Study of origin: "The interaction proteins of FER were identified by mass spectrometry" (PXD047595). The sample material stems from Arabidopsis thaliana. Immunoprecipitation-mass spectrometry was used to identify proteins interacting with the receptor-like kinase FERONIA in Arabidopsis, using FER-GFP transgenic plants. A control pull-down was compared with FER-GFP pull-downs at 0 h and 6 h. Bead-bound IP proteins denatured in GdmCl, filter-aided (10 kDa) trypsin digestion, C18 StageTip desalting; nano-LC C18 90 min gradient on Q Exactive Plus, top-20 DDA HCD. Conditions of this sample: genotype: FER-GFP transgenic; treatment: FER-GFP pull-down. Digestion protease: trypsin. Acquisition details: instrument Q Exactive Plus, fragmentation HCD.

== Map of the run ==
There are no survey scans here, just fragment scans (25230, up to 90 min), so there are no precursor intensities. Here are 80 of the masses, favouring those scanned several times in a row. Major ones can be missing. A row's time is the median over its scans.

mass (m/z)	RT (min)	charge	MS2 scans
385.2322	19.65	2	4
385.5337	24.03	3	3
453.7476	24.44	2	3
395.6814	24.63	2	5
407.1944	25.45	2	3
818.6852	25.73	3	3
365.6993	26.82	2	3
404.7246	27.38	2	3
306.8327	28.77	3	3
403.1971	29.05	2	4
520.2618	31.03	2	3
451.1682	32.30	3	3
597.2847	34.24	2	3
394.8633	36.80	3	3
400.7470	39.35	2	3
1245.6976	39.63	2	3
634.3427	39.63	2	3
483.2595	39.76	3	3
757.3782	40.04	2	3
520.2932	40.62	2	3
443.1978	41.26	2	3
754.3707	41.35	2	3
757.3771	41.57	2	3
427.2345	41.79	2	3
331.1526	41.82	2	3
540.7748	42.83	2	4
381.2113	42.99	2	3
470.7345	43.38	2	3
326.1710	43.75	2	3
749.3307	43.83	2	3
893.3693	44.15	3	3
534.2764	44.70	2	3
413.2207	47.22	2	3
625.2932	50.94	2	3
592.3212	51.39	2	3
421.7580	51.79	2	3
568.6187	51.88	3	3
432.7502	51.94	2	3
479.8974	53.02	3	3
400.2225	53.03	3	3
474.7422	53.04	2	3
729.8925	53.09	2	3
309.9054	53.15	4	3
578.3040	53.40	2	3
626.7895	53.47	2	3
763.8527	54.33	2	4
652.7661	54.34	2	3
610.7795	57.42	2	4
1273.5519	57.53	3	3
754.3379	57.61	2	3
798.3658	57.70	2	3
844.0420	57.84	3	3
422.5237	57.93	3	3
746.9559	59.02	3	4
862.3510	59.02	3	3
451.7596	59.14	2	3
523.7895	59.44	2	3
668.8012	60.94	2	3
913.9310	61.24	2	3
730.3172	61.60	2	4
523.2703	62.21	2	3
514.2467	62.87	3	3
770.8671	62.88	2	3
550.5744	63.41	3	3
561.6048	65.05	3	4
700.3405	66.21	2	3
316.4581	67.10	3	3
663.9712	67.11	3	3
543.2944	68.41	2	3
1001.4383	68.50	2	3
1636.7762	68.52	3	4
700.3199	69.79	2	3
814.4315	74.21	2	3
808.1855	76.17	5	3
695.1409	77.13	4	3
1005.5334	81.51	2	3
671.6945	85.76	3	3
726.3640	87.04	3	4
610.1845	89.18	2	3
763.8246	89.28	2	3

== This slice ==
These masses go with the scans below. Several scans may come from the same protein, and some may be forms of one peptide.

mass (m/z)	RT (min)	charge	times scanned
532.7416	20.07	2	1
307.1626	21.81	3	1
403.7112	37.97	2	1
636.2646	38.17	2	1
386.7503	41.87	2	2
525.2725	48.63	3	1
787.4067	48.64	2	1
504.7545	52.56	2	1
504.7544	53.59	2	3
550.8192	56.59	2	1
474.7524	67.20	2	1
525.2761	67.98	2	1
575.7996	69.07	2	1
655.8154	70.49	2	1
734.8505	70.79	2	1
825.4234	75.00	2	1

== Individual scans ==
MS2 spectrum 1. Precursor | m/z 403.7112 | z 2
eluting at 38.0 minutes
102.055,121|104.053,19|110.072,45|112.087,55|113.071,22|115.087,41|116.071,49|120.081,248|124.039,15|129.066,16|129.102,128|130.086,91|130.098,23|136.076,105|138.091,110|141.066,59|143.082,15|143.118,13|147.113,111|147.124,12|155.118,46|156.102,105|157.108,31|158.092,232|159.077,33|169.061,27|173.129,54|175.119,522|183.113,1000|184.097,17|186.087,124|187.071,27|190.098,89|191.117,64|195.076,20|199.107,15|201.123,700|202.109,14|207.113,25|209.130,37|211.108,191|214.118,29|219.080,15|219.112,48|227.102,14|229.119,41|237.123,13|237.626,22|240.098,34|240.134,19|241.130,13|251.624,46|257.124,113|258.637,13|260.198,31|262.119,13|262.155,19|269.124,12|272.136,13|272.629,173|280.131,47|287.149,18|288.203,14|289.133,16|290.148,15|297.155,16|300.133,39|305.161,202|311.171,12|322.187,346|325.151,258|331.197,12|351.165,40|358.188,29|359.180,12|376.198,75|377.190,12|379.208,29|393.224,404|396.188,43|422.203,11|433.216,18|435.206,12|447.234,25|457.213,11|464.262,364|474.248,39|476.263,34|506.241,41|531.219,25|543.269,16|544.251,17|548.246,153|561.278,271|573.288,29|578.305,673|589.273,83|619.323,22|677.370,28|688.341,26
Peaks accounted for: {"175.119": "y1 +R", "322.187": "y2 +F", "393.224": "y3 +A", "464.262": "y4 +A", "578.305": "y5 +N", "677.370": "y6 +V", "229.119": "b2 +EV", "157.108": "y1-H2O", "158.092": "y1-NH3", "305.161": "y2-NH3", "376.198": "y3-NH3", "447.234": "y4-NH3", "561.278": "y5-NH3", "211.108": "b2-H2O", "325.151": "b3-H2O", "396.188": "b4-H2O", "102.055": "a1", "201.123": "a2", "115.087": "int(AA-CO)", "143.082": "int(AA)", "186.087": "int(NA)", "191.117": "int(AF-CO)", "214.118": "int(VN)", "219.112": "int(AF)", "257.124": "int(NAA)", "290.148": "int(AAF)", "112.087": "Imm-R-NH3", "120.081": "Imm-F"}
Proposed sequence: EVNAAFR
P(correct): 0.99
From: Glyceraldehyde-3-phosphate dehydrogenase GAPA1, chloroplastic (GAPA1, P25856) (or a close relative)

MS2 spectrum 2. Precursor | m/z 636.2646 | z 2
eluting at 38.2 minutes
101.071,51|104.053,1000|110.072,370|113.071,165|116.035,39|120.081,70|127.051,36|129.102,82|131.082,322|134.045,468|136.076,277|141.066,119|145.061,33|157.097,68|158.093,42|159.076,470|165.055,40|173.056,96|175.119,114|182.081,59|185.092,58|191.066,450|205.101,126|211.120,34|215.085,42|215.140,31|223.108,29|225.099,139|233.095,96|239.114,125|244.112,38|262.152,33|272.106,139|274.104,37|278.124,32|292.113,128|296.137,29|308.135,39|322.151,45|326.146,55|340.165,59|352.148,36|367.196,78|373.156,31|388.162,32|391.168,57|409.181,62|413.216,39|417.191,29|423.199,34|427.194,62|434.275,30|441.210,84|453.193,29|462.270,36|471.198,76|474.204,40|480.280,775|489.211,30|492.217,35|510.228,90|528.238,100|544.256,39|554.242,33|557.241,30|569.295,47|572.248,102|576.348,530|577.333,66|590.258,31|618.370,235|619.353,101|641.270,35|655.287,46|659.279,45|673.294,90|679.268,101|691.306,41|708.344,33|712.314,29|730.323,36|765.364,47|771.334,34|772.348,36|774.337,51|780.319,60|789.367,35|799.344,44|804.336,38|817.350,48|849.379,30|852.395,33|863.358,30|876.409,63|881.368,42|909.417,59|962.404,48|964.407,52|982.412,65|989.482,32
Peaks accounted for: {"134.045": "y1 +D", "191.066": "y2 +G", "292.113": "y3 +T", "679.268": "y6 +HSY", "780.319": "y7 +T", "881.368": "y8 +T", "982.412": "y9 +T", "159.076": "b2 +GT", "391.168": "b4 +MT", "492.217": "b5 +T", "730.323": "b7 +TH", "817.350": "b8 +S", "409.181": "b8++", "116.035": "y1-H2O", "173.056": "y2-H2O", "274.104": "y3-H2O", "863.358": "y8-H2O", "964.407": "y9-H2O", "141.066": "b2-H2O", "272.106": "b3-H2O", "373.156": "b4-H2O", "474.204": "b5-H2O", "712.314": "b7-H2O", "799.344": "b8-H2O", "962.404": "b9-H2O", "131.082": "a2", "205.101": "int(TM-CO)", "211.120": "int(TH-CO)", "215.085": "int(TM-H2O)", "225.099": "int(HS)", "233.095": "int(TM)", "239.114": "int(TH)", "308.135": "int(THS-H2O)", "326.146": "int(THS)", "352.148": "int(SYT)", "388.162": "int(HSY)", "427.194": "int(TTHS)", "441.210": "int(TTTH)", "489.211": "int(THSY)", "104.053": "Imm-M", "110.072": "Imm-H", "136.076": "Imm-Y"}
Proposed sequence: GTMTTTHSYTGD
P(correct): 0.99
From: Glyceraldehyde-3-phosphate dehydrogenase GAPA1, chloroplastic (GAPA1, P25856) (or a close relative)

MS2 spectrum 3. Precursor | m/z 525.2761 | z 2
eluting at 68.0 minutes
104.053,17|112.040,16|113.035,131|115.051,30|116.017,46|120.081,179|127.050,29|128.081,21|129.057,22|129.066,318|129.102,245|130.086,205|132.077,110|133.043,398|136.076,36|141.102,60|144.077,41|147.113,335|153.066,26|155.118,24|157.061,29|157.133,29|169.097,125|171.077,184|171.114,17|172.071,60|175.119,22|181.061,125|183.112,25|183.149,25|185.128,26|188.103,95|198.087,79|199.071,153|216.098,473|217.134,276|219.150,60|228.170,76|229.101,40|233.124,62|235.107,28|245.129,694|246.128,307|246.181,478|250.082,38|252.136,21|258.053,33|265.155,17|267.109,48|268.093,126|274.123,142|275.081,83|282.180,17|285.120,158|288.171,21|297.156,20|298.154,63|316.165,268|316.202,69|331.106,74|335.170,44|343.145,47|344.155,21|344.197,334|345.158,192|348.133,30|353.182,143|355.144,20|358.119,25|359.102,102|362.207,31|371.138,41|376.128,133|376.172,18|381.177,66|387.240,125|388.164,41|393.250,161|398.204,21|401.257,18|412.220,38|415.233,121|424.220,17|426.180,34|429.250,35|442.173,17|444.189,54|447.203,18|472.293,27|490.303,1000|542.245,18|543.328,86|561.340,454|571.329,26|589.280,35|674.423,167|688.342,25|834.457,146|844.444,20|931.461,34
Peaks accounted for: {"147.113": "y1 +K", "246.181": "y2 +V", "393.250": "y3 +F", "490.303": "y4 +P", "561.340": "y5 +A", "674.423": "y6 +L", "834.457": "y7 +C[+57.0215]", "216.098": "b2 +TN", "376.128": "b3 +C[+57.0215]", "129.102": "y1-H2O", "130.086": "y1-NH3", "228.170": "y2-H2O", "472.293": "y4-H2O", "198.087": "b2-H2O", "199.071": "b2-NH3", "358.119": "b3-H2O", "359.102": "b3-NH3", "542.245": "b5-H2O", "188.103": "a2", "348.133": "a3", "282.180": "int(LAP)", "316.165": "int(APF)", "344.197": "int(PFV)", "345.158": "int(C[+57.0215]LA)", "388.164": "int(NC[+57.0215]L)", "415.233": "int(APFV)", "429.250": "int(LAPF)", "120.081": "Imm-F", "133.043": "Imm-C(cam)"}
Proposed sequence: TNC[+57.0215]LAPFVK
P(correct): 0.99
From: Glyceraldehyde-3-phosphate dehydrogenase GAPA1, chloroplastic (GAPA1, P25856) (or a close relative)

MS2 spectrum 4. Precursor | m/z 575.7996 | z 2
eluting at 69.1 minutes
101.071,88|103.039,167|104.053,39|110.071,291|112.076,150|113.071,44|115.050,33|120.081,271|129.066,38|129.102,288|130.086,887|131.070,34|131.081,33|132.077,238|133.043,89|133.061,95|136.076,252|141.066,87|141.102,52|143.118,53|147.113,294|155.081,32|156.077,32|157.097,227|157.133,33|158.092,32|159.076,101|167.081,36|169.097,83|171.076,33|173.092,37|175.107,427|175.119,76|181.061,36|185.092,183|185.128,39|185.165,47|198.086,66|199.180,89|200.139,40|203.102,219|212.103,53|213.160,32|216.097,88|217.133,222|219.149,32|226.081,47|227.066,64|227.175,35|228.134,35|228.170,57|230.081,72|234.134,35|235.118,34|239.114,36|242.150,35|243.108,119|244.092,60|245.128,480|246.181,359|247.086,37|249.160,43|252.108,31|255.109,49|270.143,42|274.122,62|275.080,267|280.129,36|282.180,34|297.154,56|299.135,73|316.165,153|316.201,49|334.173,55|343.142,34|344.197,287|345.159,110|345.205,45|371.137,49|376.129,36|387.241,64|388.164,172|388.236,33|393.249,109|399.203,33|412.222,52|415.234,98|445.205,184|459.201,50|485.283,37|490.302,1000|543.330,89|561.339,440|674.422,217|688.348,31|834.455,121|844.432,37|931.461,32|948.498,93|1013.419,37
Compared with scan 3, this peptide measures about 101.05 Da heavier. The peaks in common include scan 3's y1, y2, y3, y4, y5, y6 and y7.
Peaks accounted for: {"147.113": "y1 +K", "246.181": "y2 +V", "393.249": "y3 +F", "490.302": "y4 +P", "561.339": "y5 +A", "674.422": "y6 +L", "834.455": "y7 +C[+57.0215]", "948.498": "y8 +N", "203.102": "b2 +TT", "129.102": "y1-H2O", "130.086": "y1-NH3", "228.170": "y2-H2O", "931.461": "y8-NH3", "185.092": "b2-H2O", "299.135": "b3-H2O", "175.107": "a2", "141.102": "int(AP-CO)", "157.133": "int(LA-CO)", "169.097": "int(AP)", "185.128": "int(LA)", "198.086": "int(TN-H2O)", "216.097": "int(TN)", "217.133": "int(PF-CO)", "245.128": "int(PF)", "247.086": "int(NC[+57.0215]-CO)", "274.122": "int(C[+57.0215]L)", "275.080": "int(NC[+57.0215])", "282.180": "int(LAP)", "316.165": "int(APF)", "344.197": "int(PFV)", "345.159": "int(C[+57.0215]LA)", "376.129": "int(TNC[+57.0215])", "388.164": "int(NC[+57.0215]L)", "415.234": "int(APFV)", "459.201": "int(NC[+57.0215]LA)", "120.081": "Imm-F", "133.043": "Imm-C(cam)"}
Proposed sequence: TTNC[+57.0215]LAPFVK
P(correct): 0.99
From: Glyceraldehyde-3-phosphate dehydrogenase GAPA1, chloroplastic (GAPA1, P25856) (or a close relative)

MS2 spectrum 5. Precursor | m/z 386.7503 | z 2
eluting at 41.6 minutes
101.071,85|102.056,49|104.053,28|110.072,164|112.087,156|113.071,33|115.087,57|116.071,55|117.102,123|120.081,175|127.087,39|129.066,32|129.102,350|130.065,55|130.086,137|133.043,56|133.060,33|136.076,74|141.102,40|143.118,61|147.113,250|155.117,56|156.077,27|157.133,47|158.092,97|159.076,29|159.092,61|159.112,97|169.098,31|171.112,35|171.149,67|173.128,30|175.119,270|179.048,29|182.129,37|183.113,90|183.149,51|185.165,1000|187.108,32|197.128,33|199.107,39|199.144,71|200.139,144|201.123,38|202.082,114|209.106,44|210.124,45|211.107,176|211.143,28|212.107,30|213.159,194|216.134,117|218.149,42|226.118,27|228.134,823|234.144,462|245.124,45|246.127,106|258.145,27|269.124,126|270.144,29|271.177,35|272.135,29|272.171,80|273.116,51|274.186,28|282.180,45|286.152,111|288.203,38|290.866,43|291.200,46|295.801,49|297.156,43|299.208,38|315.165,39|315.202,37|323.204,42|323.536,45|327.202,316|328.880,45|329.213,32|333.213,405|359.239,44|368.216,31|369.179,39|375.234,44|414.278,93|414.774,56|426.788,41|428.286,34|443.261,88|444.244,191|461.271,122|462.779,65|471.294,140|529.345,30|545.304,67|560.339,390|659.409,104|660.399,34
Peaks accounted for: {"147.113": "y1 +K", "234.144": "y2 +S", "333.213": "y3 +V", "461.271": "y4 +Q", "560.339": "y5 +V", "659.409": "y6 +V", "213.159": "b2 +LV", "129.102": "y1-H2O", "130.086": "y1-NH3", "216.134": "y2-H2O", "315.202": "y3-H2O", "443.261": "y4-H2O", "444.244": "y4-NH3", "185.165": "a2", "297.156": "int(QVS-H2O)", "315.165": "int(QVS)", "327.202": "int(VVQ)", "101.071": "Imm-Q"}
Proposed sequence: LVVQVSK
P(correct): 0.99
From: Glyceraldehyde-3-phosphate dehydrogenase GAPA1, chloroplastic (GAPA1, P25856) (or a close relative)

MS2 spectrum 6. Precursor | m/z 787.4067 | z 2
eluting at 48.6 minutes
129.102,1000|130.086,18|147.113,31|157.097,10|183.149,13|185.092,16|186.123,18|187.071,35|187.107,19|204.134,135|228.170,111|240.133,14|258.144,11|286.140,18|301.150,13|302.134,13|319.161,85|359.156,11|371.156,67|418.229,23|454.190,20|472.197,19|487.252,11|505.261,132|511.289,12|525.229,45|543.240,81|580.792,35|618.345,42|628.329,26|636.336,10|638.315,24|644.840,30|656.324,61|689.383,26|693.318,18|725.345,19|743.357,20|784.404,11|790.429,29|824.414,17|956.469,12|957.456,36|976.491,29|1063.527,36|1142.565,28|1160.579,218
Peaks accounted for: {"147.113": "y1 +K", "204.134": "y2 +G", "319.161": "y3 +D", "418.229": "y4 +V", "505.261": "y5 +S", "618.345": "y6 +I", "689.383": "y7 +A", "790.429": "y8 +T", "976.491": "y10 +GE", "1063.527": "y11 +S", "1160.579": "y12 +P", "580.792": "y12++", "644.840": "y13++ +K", "187.071": "b2 +AD", "286.140": "b3 +V", "511.289": "b5 +KP", "956.469": "b10", "628.329": "b13++ +ISV", "129.102": "y1-H2O", "130.086": "y1-NH3", "186.123": "y2-H2O", "187.107": "y2-NH3", "301.150": "y3-H2O", "302.134": "y3-NH3", "487.252": "y5-H2O", "1142.565": "y12-H2O", "638.315": "b7-NH3", "258.144": "a3", "157.097": "int(PS-CO)", "185.092": "int(PS)", "228.170": "int(VK)", "359.156": "int(GETA)", "371.156": "int(PSGE)", "543.240": "int(PSGETA)"}
Proposed sequence: ADVKPSGETAISVDGK
P(correct): 0.99
From: Glyceraldehyde-3-phosphate dehydrogenase GAPA1, chloroplastic (GAPA1, P25856)

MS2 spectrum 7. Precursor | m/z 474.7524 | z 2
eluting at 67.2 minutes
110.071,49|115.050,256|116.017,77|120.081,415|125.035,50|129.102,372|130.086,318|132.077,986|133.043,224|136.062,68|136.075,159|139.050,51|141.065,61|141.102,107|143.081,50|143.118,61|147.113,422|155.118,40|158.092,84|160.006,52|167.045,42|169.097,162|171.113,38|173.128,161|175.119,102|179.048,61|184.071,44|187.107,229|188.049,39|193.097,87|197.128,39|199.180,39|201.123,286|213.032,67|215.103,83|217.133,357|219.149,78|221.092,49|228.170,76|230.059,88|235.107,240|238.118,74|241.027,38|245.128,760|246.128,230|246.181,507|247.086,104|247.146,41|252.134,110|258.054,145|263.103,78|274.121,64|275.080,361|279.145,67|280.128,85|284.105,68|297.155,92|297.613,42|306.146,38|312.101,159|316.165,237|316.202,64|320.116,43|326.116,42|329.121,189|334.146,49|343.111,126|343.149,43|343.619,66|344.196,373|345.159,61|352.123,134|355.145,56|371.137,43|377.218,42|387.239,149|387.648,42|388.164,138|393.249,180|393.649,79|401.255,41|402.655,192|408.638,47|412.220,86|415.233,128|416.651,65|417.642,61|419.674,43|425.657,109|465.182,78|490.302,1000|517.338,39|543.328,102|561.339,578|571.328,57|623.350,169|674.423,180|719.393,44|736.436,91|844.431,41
Against scan 3, this peptide measures about 101.05 Da lighter. Shared peaks include that scan's y1, y2, y3, y4, y5 and y6. Moved by the same mass: that scan's b3 to 275.080 (b2 here).
Peaks accounted for: {"147.113": "y1 +K", "246.181": "y2 +V", "393.249": "y3 +F", "490.302": "y4 +P", "561.339": "y5 +A", "674.423": "y6 +L", "275.080": "b2 +NC[+57.0215]", "388.164": "b3 +L", "129.102": "y1-H2O", "130.086": "y1-NH3", "228.170": "y2-H2O", "258.054": "b2-NH3", "371.137": "b3-NH3", "247.086": "a2", "316.165": "int(APF)", "344.196": "int(PFV)", "345.159": "int(C[+57.0215]LA)", "415.233": "int(APFV)", "120.081": "Imm-F", "133.043": "Imm-C(cam)"}
Proposed sequence: NC[+57.0215]LAPFVK
P(correct): 0.99
From: Glyceraldehyde-3-phosphate dehydrogenase GAPA1, chloroplastic (GAPA1, P25856) (or a close relative)

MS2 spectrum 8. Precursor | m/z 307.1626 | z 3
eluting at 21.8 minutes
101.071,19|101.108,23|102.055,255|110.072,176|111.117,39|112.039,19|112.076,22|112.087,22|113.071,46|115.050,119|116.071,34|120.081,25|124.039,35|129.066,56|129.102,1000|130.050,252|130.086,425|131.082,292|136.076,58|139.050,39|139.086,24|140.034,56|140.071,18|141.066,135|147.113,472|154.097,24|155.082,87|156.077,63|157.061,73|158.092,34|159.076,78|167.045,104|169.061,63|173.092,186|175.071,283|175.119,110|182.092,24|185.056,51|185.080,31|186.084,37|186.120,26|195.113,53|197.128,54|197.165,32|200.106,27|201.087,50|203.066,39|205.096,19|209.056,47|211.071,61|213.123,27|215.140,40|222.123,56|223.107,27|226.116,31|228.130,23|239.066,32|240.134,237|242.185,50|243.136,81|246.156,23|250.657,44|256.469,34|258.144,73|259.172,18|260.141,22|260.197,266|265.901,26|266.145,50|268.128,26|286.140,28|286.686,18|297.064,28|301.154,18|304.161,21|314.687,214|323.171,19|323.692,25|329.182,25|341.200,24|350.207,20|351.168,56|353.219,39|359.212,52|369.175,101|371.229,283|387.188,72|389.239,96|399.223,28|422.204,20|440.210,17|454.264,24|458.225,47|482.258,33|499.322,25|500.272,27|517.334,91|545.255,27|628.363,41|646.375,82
Peaks accounted for: {"147.113": "y1 +K", "260.197": "y2 +L", "389.239": "y3 +E", "517.334": "y4 +K", "259.172": "y4++", "646.375": "y5 +E", "323.692": "y5++", "359.212": "y6++ +A", "203.066": "b2 +DS", "387.188": "b7++", "129.102": "y1-H2O", "130.086": "y1-NH3", "242.185": "y2-H2O", "371.229": "y3-H2O", "186.120": "y3-H2O++", "499.322": "y4-H2O", "250.657": "y4-NH3++", "628.363": "y5-H2O", "314.687": "y5-H2O++", "350.207": "y6-H2O++", "185.056": "b2-H2O", "175.071": "a2", "329.182": "int(AEK)", "458.225": "int(AEKE)", "500.272": "int(EKEL)", "101.108": "Imm-K", "102.055": "Imm-E"}
Proposed sequence: DSAEKELK
P(correct): 0.99
From: Glyceraldehyde-3-phosphate dehydrogenase GAPA1, chloroplastic (GAPA1, P25856)

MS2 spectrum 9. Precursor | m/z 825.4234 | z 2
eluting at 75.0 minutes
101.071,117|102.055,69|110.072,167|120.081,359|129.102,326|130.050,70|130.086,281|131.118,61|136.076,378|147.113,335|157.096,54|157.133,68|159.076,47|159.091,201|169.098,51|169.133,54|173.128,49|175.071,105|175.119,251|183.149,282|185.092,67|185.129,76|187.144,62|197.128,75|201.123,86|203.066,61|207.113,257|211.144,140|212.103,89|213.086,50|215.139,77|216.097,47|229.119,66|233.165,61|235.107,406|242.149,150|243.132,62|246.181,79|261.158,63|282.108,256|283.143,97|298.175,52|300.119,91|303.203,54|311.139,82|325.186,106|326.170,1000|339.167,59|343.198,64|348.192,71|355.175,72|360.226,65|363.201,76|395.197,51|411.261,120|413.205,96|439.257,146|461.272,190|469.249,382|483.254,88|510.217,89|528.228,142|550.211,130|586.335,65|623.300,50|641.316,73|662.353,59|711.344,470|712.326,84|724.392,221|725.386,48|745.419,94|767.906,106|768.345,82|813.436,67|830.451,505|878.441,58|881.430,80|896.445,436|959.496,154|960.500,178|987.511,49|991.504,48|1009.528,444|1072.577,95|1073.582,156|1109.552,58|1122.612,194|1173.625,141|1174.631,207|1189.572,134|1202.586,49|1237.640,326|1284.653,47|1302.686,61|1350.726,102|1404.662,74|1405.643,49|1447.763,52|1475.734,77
Peaks accounted for: {"147.113": "y1 +K", "246.181": "y2 +V", "303.203": "y3 +G", "360.226": "y4 +G", "461.272": "y5 +T", "712.326": "y7 +ND[+21.9819]", "896.445": "y9 +AI", "1009.528": "y10 +I", "1122.612": "y11 +I", "1237.640": "y12 +D", "1350.726": "y13 +L", "724.392": "y14++ +P", "767.906": "y15++ +S", "203.066": "b2 +DS", "300.119": "b3 +P", "413.205": "b4 +L", "528.228": "b5 +D", "641.316": "b6 +I", "1189.572": "b11", "1404.662": "b14 +TGG", "129.102": "y1-H2O", "130.086": "y1-NH3", "343.198": "y4-NH3", "878.441": "y9-H2O", "282.108": "b3-H2O", "395.197": "b4-H2O", "510.217": "b5-H2O", "623.300": "b6-H2O", "175.071": "a2", "216.097": "int(TGG)", "298.175": "int(SPL)", "326.170": "int(PLD)", "439.257": "int(PLDI)"}
Proposed sequence: DSPLDIIAINDTGGVK with a sodium ion in place of a proton (+21.982 Da) (unlocalised)
P(correct): 0.90
From: Glyceraldehyde-3-phosphate dehydrogenase GAPA1, chloroplastic (GAPA1, P25856)

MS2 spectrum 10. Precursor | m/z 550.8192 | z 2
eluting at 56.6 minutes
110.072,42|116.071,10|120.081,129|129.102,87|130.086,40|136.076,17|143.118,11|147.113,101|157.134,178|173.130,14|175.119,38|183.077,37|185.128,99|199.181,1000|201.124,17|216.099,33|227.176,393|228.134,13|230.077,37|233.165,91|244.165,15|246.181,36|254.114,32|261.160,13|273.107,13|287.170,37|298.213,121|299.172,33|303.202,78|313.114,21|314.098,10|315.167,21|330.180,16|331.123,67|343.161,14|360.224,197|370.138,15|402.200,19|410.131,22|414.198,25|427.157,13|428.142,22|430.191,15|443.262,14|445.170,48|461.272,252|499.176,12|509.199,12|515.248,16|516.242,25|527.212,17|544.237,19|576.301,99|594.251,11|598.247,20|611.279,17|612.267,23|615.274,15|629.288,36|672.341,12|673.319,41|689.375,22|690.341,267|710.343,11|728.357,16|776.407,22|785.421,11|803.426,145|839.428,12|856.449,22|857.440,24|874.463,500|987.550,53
Relative to scan 9, the neutral mass is about 549.21 Da lighter. The peaks in common include scan 9's y1, y2, y3, y4 and y5.
Peaks accounted for: {"147.113": "y1 +K", "246.181": "y2 +V", "303.202": "y3 +G", "360.224": "y4 +G", "461.272": "y5 +T", "576.301": "y6 +D", "690.341": "y7 +N", "803.426": "y8 +I", "874.463": "y9 +A", "987.550": "y10 +I", "227.176": "b2 +II", "298.213": "b3 +A", "129.102": "y1-H2O", "130.086": "y1-NH3", "443.262": "y5-H2O", "673.319": "y7-NH3", "785.421": "y8-H2O", "856.449": "y9-H2O", "857.440": "y9-NH3", "199.181": "a2", "157.134": "int(IA-CO)", "185.128": "int(IA)", "216.099": "int(TGG)", "228.134": "int(IN)", "230.077": "int(ND)", "299.172": "int(AIN)", "313.114": "int(NDT-H2O)", "315.167": "int(TGGV)", "331.123": "int(NDT)", "343.161": "int(IND)", "414.198": "int(AIND)"}
Proposed sequence: IIAINDTGGVK
P(correct): 0.99
From: Glyceraldehyde-3-phosphate dehydrogenase GAPA1, chloroplastic (GAPA1, P25856)

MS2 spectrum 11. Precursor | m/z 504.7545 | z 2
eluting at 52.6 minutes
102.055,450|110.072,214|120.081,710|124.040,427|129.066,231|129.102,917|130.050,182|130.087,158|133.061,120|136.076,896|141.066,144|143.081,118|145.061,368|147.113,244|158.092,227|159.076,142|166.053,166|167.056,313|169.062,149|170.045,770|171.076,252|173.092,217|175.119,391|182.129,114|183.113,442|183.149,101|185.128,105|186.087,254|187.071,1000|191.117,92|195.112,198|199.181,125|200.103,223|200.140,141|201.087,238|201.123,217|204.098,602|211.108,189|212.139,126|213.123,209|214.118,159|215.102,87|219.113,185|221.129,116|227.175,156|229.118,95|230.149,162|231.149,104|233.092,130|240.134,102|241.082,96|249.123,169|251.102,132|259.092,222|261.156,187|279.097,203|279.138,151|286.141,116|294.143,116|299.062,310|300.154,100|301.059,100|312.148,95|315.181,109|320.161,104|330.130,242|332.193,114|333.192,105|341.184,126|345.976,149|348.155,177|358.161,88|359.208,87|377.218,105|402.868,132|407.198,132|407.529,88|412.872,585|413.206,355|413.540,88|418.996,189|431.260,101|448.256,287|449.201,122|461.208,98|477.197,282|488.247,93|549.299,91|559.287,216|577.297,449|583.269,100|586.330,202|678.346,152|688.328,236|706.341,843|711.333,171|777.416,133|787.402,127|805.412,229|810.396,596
Peaks accounted for: {"204.098": "y2 +NA", "230.149": "b2 +KT", "377.218": "b3 +F", "448.256": "b4 +A", "577.297": "b5 +E", "706.341": "b6 +E", "805.412": "b7 +V", "186.087": "y2-H2O", "187.071": "y2-NH3", "286.141": "y3-NH3", "212.139": "b2-H2O", "213.123": "b2-NH3", "359.208": "b3-H2O", "559.287": "b5-H2O", "688.328": "b6-H2O", "787.402": "b7-H2O", "549.299": "a5", "678.346": "a6", "777.416": "a7", "320.161": "int(TFA)", "330.130": "int(AEE)", "348.155": "int(FAE)", "358.161": "int(EEV)", "449.201": "int(TFAE)", "477.197": "int(FAEE)", "102.055": "Imm-E", "120.081": "Imm-F"}
Proposed sequence: KTFAEEVNA
P(correct): 0.99
From: Glyceraldehyde-3-phosphate dehydrogenase GAPA1, chloroplastic (GAPA1, P25856) (or a close relative)

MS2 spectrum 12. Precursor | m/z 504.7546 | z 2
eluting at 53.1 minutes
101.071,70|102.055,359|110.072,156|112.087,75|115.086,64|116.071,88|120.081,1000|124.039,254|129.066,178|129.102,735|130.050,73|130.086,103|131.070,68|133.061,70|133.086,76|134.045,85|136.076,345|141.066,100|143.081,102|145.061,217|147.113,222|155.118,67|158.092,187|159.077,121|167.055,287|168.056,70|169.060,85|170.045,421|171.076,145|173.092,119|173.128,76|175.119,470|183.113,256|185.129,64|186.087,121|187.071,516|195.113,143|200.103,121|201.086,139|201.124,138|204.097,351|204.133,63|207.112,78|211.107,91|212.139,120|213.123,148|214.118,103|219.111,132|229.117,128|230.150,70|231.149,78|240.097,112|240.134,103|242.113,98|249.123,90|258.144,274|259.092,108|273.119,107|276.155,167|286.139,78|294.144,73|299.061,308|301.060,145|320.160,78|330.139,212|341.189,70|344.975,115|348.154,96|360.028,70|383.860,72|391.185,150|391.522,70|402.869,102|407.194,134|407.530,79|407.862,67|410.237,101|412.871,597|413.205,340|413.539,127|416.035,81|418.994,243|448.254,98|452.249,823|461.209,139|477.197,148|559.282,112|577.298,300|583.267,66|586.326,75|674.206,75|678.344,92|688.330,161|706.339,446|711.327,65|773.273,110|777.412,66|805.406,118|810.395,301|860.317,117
The same precursor as scan 11. The peaks in common include that scan's b2, b4, b5, b6, b7 and y2.
Peaks accounted for: {"204.097": "y2 +NA", "230.150": "b2 +KT", "448.254": "b4 +FA", "577.298": "b5 +E", "706.339": "b6 +E", "805.406": "b7 +V", "186.087": "y2-H2O", "187.071": "y2-NH3", "286.139": "y3-NH3", "212.139": "b2-H2O", "213.123": "b2-NH3", "559.282": "b5-H2O", "688.330": "b6-H2O", "678.344": "a6", "777.412": "a7", "320.160": "int(TFA)", "348.154": "int(FAE)", "477.197": "int(FAEE)", "102.055": "Imm-E", "120.081": "Imm-F"}
Proposed sequence: KTFAEEVNA
P(correct): 0.99
From: Glyceraldehyde-3-phosphate dehydrogenase GAPA1, chloroplastic (GAPA1, P25856) (or a close relative)

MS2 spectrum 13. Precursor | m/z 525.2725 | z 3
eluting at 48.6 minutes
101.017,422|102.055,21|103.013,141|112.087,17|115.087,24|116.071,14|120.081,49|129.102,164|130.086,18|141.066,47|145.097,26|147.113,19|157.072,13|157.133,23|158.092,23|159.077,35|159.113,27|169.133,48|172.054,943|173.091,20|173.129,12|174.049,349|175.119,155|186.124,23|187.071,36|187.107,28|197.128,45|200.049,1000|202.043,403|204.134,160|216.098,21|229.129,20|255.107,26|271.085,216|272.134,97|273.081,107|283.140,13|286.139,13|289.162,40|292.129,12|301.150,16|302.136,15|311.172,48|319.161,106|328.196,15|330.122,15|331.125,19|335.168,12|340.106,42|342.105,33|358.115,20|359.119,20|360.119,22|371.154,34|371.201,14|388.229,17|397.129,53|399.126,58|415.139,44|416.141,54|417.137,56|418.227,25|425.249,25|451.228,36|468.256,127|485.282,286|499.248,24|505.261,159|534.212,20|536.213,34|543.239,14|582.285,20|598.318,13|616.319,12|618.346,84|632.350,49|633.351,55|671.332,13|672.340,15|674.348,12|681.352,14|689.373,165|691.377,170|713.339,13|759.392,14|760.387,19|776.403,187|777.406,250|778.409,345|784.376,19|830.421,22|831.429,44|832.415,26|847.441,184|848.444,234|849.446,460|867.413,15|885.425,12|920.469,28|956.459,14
Same neutral mass as scan 6, at another charge and at about the same time. Recurring here: that scan's b3, b10, y1, y2, y3, y4, y5 and y6.
Peaks accounted for: {"147.113": "y1 +K", "204.134": "y2 +G", "319.161": "y3 +D", "418.227": "y4 +V", "505.261": "y5 +S", "618.346": "y6 +I", "187.071": "b2 +AD", "286.139": "b3 +V", "598.318": "b6 +KPS", "784.376": "b8 +GE", "885.425": "b9 +T", "956.459": "b10 +A", "129.102": "y1-H2O", "130.086": "y1-NH3", "186.124": "y2-H2O", "187.107": "y2-NH3", "301.150": "y3-H2O", "302.136": "y3-NH3", "867.413": "b9-H2O", "159.077": "a2", "102.055": "Imm-E"}
Proposed sequence: ADVKPSGETAISVDGK
P(correct): 0.90
From: Glyceraldehyde-3-phosphate dehydrogenase GAPA1, chloroplastic (GAPA1, P25856)

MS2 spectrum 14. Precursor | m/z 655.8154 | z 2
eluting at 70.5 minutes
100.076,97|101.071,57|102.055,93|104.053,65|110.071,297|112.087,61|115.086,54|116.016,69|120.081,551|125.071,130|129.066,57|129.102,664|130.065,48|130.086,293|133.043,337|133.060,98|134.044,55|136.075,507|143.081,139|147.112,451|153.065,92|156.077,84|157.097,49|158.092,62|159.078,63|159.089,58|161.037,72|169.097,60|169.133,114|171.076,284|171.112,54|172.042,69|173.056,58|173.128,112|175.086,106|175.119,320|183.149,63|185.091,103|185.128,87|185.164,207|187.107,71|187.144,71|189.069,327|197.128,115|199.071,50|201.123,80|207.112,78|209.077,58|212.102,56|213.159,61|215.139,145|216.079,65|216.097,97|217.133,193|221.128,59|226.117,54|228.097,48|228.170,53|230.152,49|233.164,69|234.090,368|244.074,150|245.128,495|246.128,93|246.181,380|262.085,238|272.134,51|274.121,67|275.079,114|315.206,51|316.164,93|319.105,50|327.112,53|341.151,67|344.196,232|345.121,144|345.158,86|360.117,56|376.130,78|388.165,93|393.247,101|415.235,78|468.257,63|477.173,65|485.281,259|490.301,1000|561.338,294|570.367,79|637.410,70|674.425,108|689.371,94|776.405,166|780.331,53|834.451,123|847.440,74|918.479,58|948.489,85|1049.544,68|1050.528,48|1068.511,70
Relative to scan 4, this peptide measures about 160.03 Da heavier. Recurring here: scan 4's y1, y2, y3, y4, y5, y6, y7 and y8.
Peaks accounted for: {"147.112": "y1 +K", "246.181": "y2 +V", "393.247": "y3 +F", "490.301": "y4 +P", "561.338": "y5 +A", "674.425": "y6 +L", "834.451": "y7 +C[+57.0215]", "948.489": "y8 +N", "1049.544": "y9 +T", "262.085": "b2 +C[+57.0215]T", "477.173": "b4 +TN", "129.102": "y1-H2O", "130.086": "y1-NH3", "228.170": "y2-H2O", "244.074": "b2-H2O", "345.121": "b3-H2O", "133.043": "a1", "234.090": "a2", "316.164": "int(APF)", "344.196": "int(PFV)", "345.158": "int(C[+57.0215]LA)", "376.130": "int(TNC[+57.0215])", "388.165": "int(NC[+57.0215]L)", "415.235": "int(APFV)", "120.081": "Imm-F", "134.044": "a1 isotope"}
Proposed sequence: C[+57.0215]TTNC[+57.0215]LAPFVK
P(correct): 0.99
From: Glyceraldehyde-3-phosphate dehydrogenase GAPA1, chloroplastic (GAPA1, P25856) (or a close relative)

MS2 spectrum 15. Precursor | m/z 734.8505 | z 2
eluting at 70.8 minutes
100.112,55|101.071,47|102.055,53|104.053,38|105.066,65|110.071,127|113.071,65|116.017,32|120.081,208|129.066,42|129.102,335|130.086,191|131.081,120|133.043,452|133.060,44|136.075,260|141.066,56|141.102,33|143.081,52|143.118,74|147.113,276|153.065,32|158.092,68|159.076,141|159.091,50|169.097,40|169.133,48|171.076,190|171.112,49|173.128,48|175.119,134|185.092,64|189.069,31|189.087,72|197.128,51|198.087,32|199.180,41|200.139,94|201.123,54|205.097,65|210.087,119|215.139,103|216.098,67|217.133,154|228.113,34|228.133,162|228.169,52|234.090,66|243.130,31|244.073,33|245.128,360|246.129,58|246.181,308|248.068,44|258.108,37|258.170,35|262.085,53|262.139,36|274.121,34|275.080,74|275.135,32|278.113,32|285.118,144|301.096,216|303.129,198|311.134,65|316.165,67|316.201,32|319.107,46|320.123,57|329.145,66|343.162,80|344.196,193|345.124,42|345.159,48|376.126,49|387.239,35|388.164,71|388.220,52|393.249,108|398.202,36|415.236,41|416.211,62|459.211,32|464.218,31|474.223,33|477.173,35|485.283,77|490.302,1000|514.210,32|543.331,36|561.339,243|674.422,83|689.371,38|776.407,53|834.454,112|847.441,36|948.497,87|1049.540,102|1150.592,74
Against scan 14, this peptide measures about 158.07 Da heavier. Recurring here: that scan's y2, y3, y4, y5, y6, y7, y8 and y9.
Peaks accounted for: {"147.113": "y1 +K", "246.181": "y2 +V", "393.249": "y3 +F", "490.302": "y4 +P", "561.339": "y5 +A", "674.422": "y6 +L", "834.454": "y7 +C[+57.0215]", "948.497": "y8 +N", "1049.540": "y9 +T", "1150.592": "y10 +T", "159.076": "b2 +AS", "319.107": "b3 +C[+57.0215]", "129.102": "y1-H2O", "130.086": "y1-NH3", "228.169": "y2-H2O", "141.066": "b2-H2O", "301.096": "b3-H2O", "131.081": "a2", "316.165": "int(APF)", "344.196": "int(PFV)", "345.159": "int(C[+57.0215]LA)", "376.126": "int(TNC[+57.0215])", "388.164": "int(NC[+57.0215]L)", "415.236": "int(APFV)", "477.173": "int(C[+57.0215]TTN)", "120.081": "Imm-F", "133.043": "Imm-C(cam)"}
Proposed sequence: ASC[+57.0215]TTNC[+57.0215]LAPFVK
P(correct): 0.99
From: Glyceraldehyde-3-phosphate dehydrogenase GAPA1, chloroplastic (GAPA1, P25856) (or a close relative)

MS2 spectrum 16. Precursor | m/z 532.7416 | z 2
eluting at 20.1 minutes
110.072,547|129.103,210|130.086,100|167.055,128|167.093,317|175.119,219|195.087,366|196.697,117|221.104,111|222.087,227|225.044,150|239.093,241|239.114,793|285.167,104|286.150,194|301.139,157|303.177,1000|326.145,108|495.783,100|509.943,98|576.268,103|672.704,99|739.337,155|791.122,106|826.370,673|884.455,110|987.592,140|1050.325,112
Peaks accounted for: {"175.119": "y1 +R", "303.177": "y2 +Q", "576.268": "y5 +TGD", "739.337": "y6 +Y", "826.370": "y7 +S", "239.114": "b2 +TH", "326.145": "b3 +S", "285.167": "y2-H2O", "286.150": "y2-NH3", "221.104": "b2-H2O", "110.072": "Imm-H"}
Proposed sequence: THSYTGDQR
P(correct): 0.99
From: Glyceraldehyde-3-phosphate dehydrogenase GAPA1, chloroplastic (GAPA1, P25856) (or a close relative)

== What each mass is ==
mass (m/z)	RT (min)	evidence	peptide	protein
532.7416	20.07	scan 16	THSYTGDQR	GAPA1 (or a close relative)
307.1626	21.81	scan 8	DSAEKELK	GAPA1
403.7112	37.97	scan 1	EVNAAFR	GAPA1 (or a close relative)
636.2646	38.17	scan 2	GTMTTTHSYTGD	GAPA1 (or a close relative)
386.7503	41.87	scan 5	LVVQVSK	GAPA1 (or a close relative)
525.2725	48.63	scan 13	ADVKPSGETAISVDGK	GAPA1
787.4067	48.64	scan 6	ADVKPSGETAISVDGK	GAPA1
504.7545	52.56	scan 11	KTFAEEVNA	GAPA1 (or a close relative)
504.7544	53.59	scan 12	KTFAEEVNA	GAPA1 (or a close relative)
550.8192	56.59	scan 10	IIAINDTGGVK	GAPA1
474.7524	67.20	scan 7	NC[+57.0215]LAPFVK	GAPA1 (or a close relative)
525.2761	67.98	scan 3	TNC[+57.0215]LAPFVK	GAPA1 (or a close relative)
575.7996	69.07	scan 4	TTNC[+57.0215]LAPFVK	GAPA1 (or a close relative)
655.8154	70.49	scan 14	C[+57.0215]TTNC[+57.0215]LAPFVK	GAPA1 (or a close relative)
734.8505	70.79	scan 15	ASC[+57.0215]TTNC[+57.0215]LAPFVK	GAPA1 (or a close relative)
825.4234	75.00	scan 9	DSPLDIIAINDTGGVK, carrying a sodium ion in place of a proton (+21.982 Da) at an undetermined site	GAPA1

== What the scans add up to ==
- Scans 1, 2, 3, 4, 5, 6, 7, 8, 9, 10, 11, 12, 13, 14, 15 and 16: 14 peptides of Glyceraldehyde-3-phosphate dehydrogenase GAPA1, chloroplastic (GAPA1, P25856). These scans cover residues 85-100, 117-132, 211-223, 234-247 and 305-331 of its 396 residues. 10 of the peptides could also come from a close relative.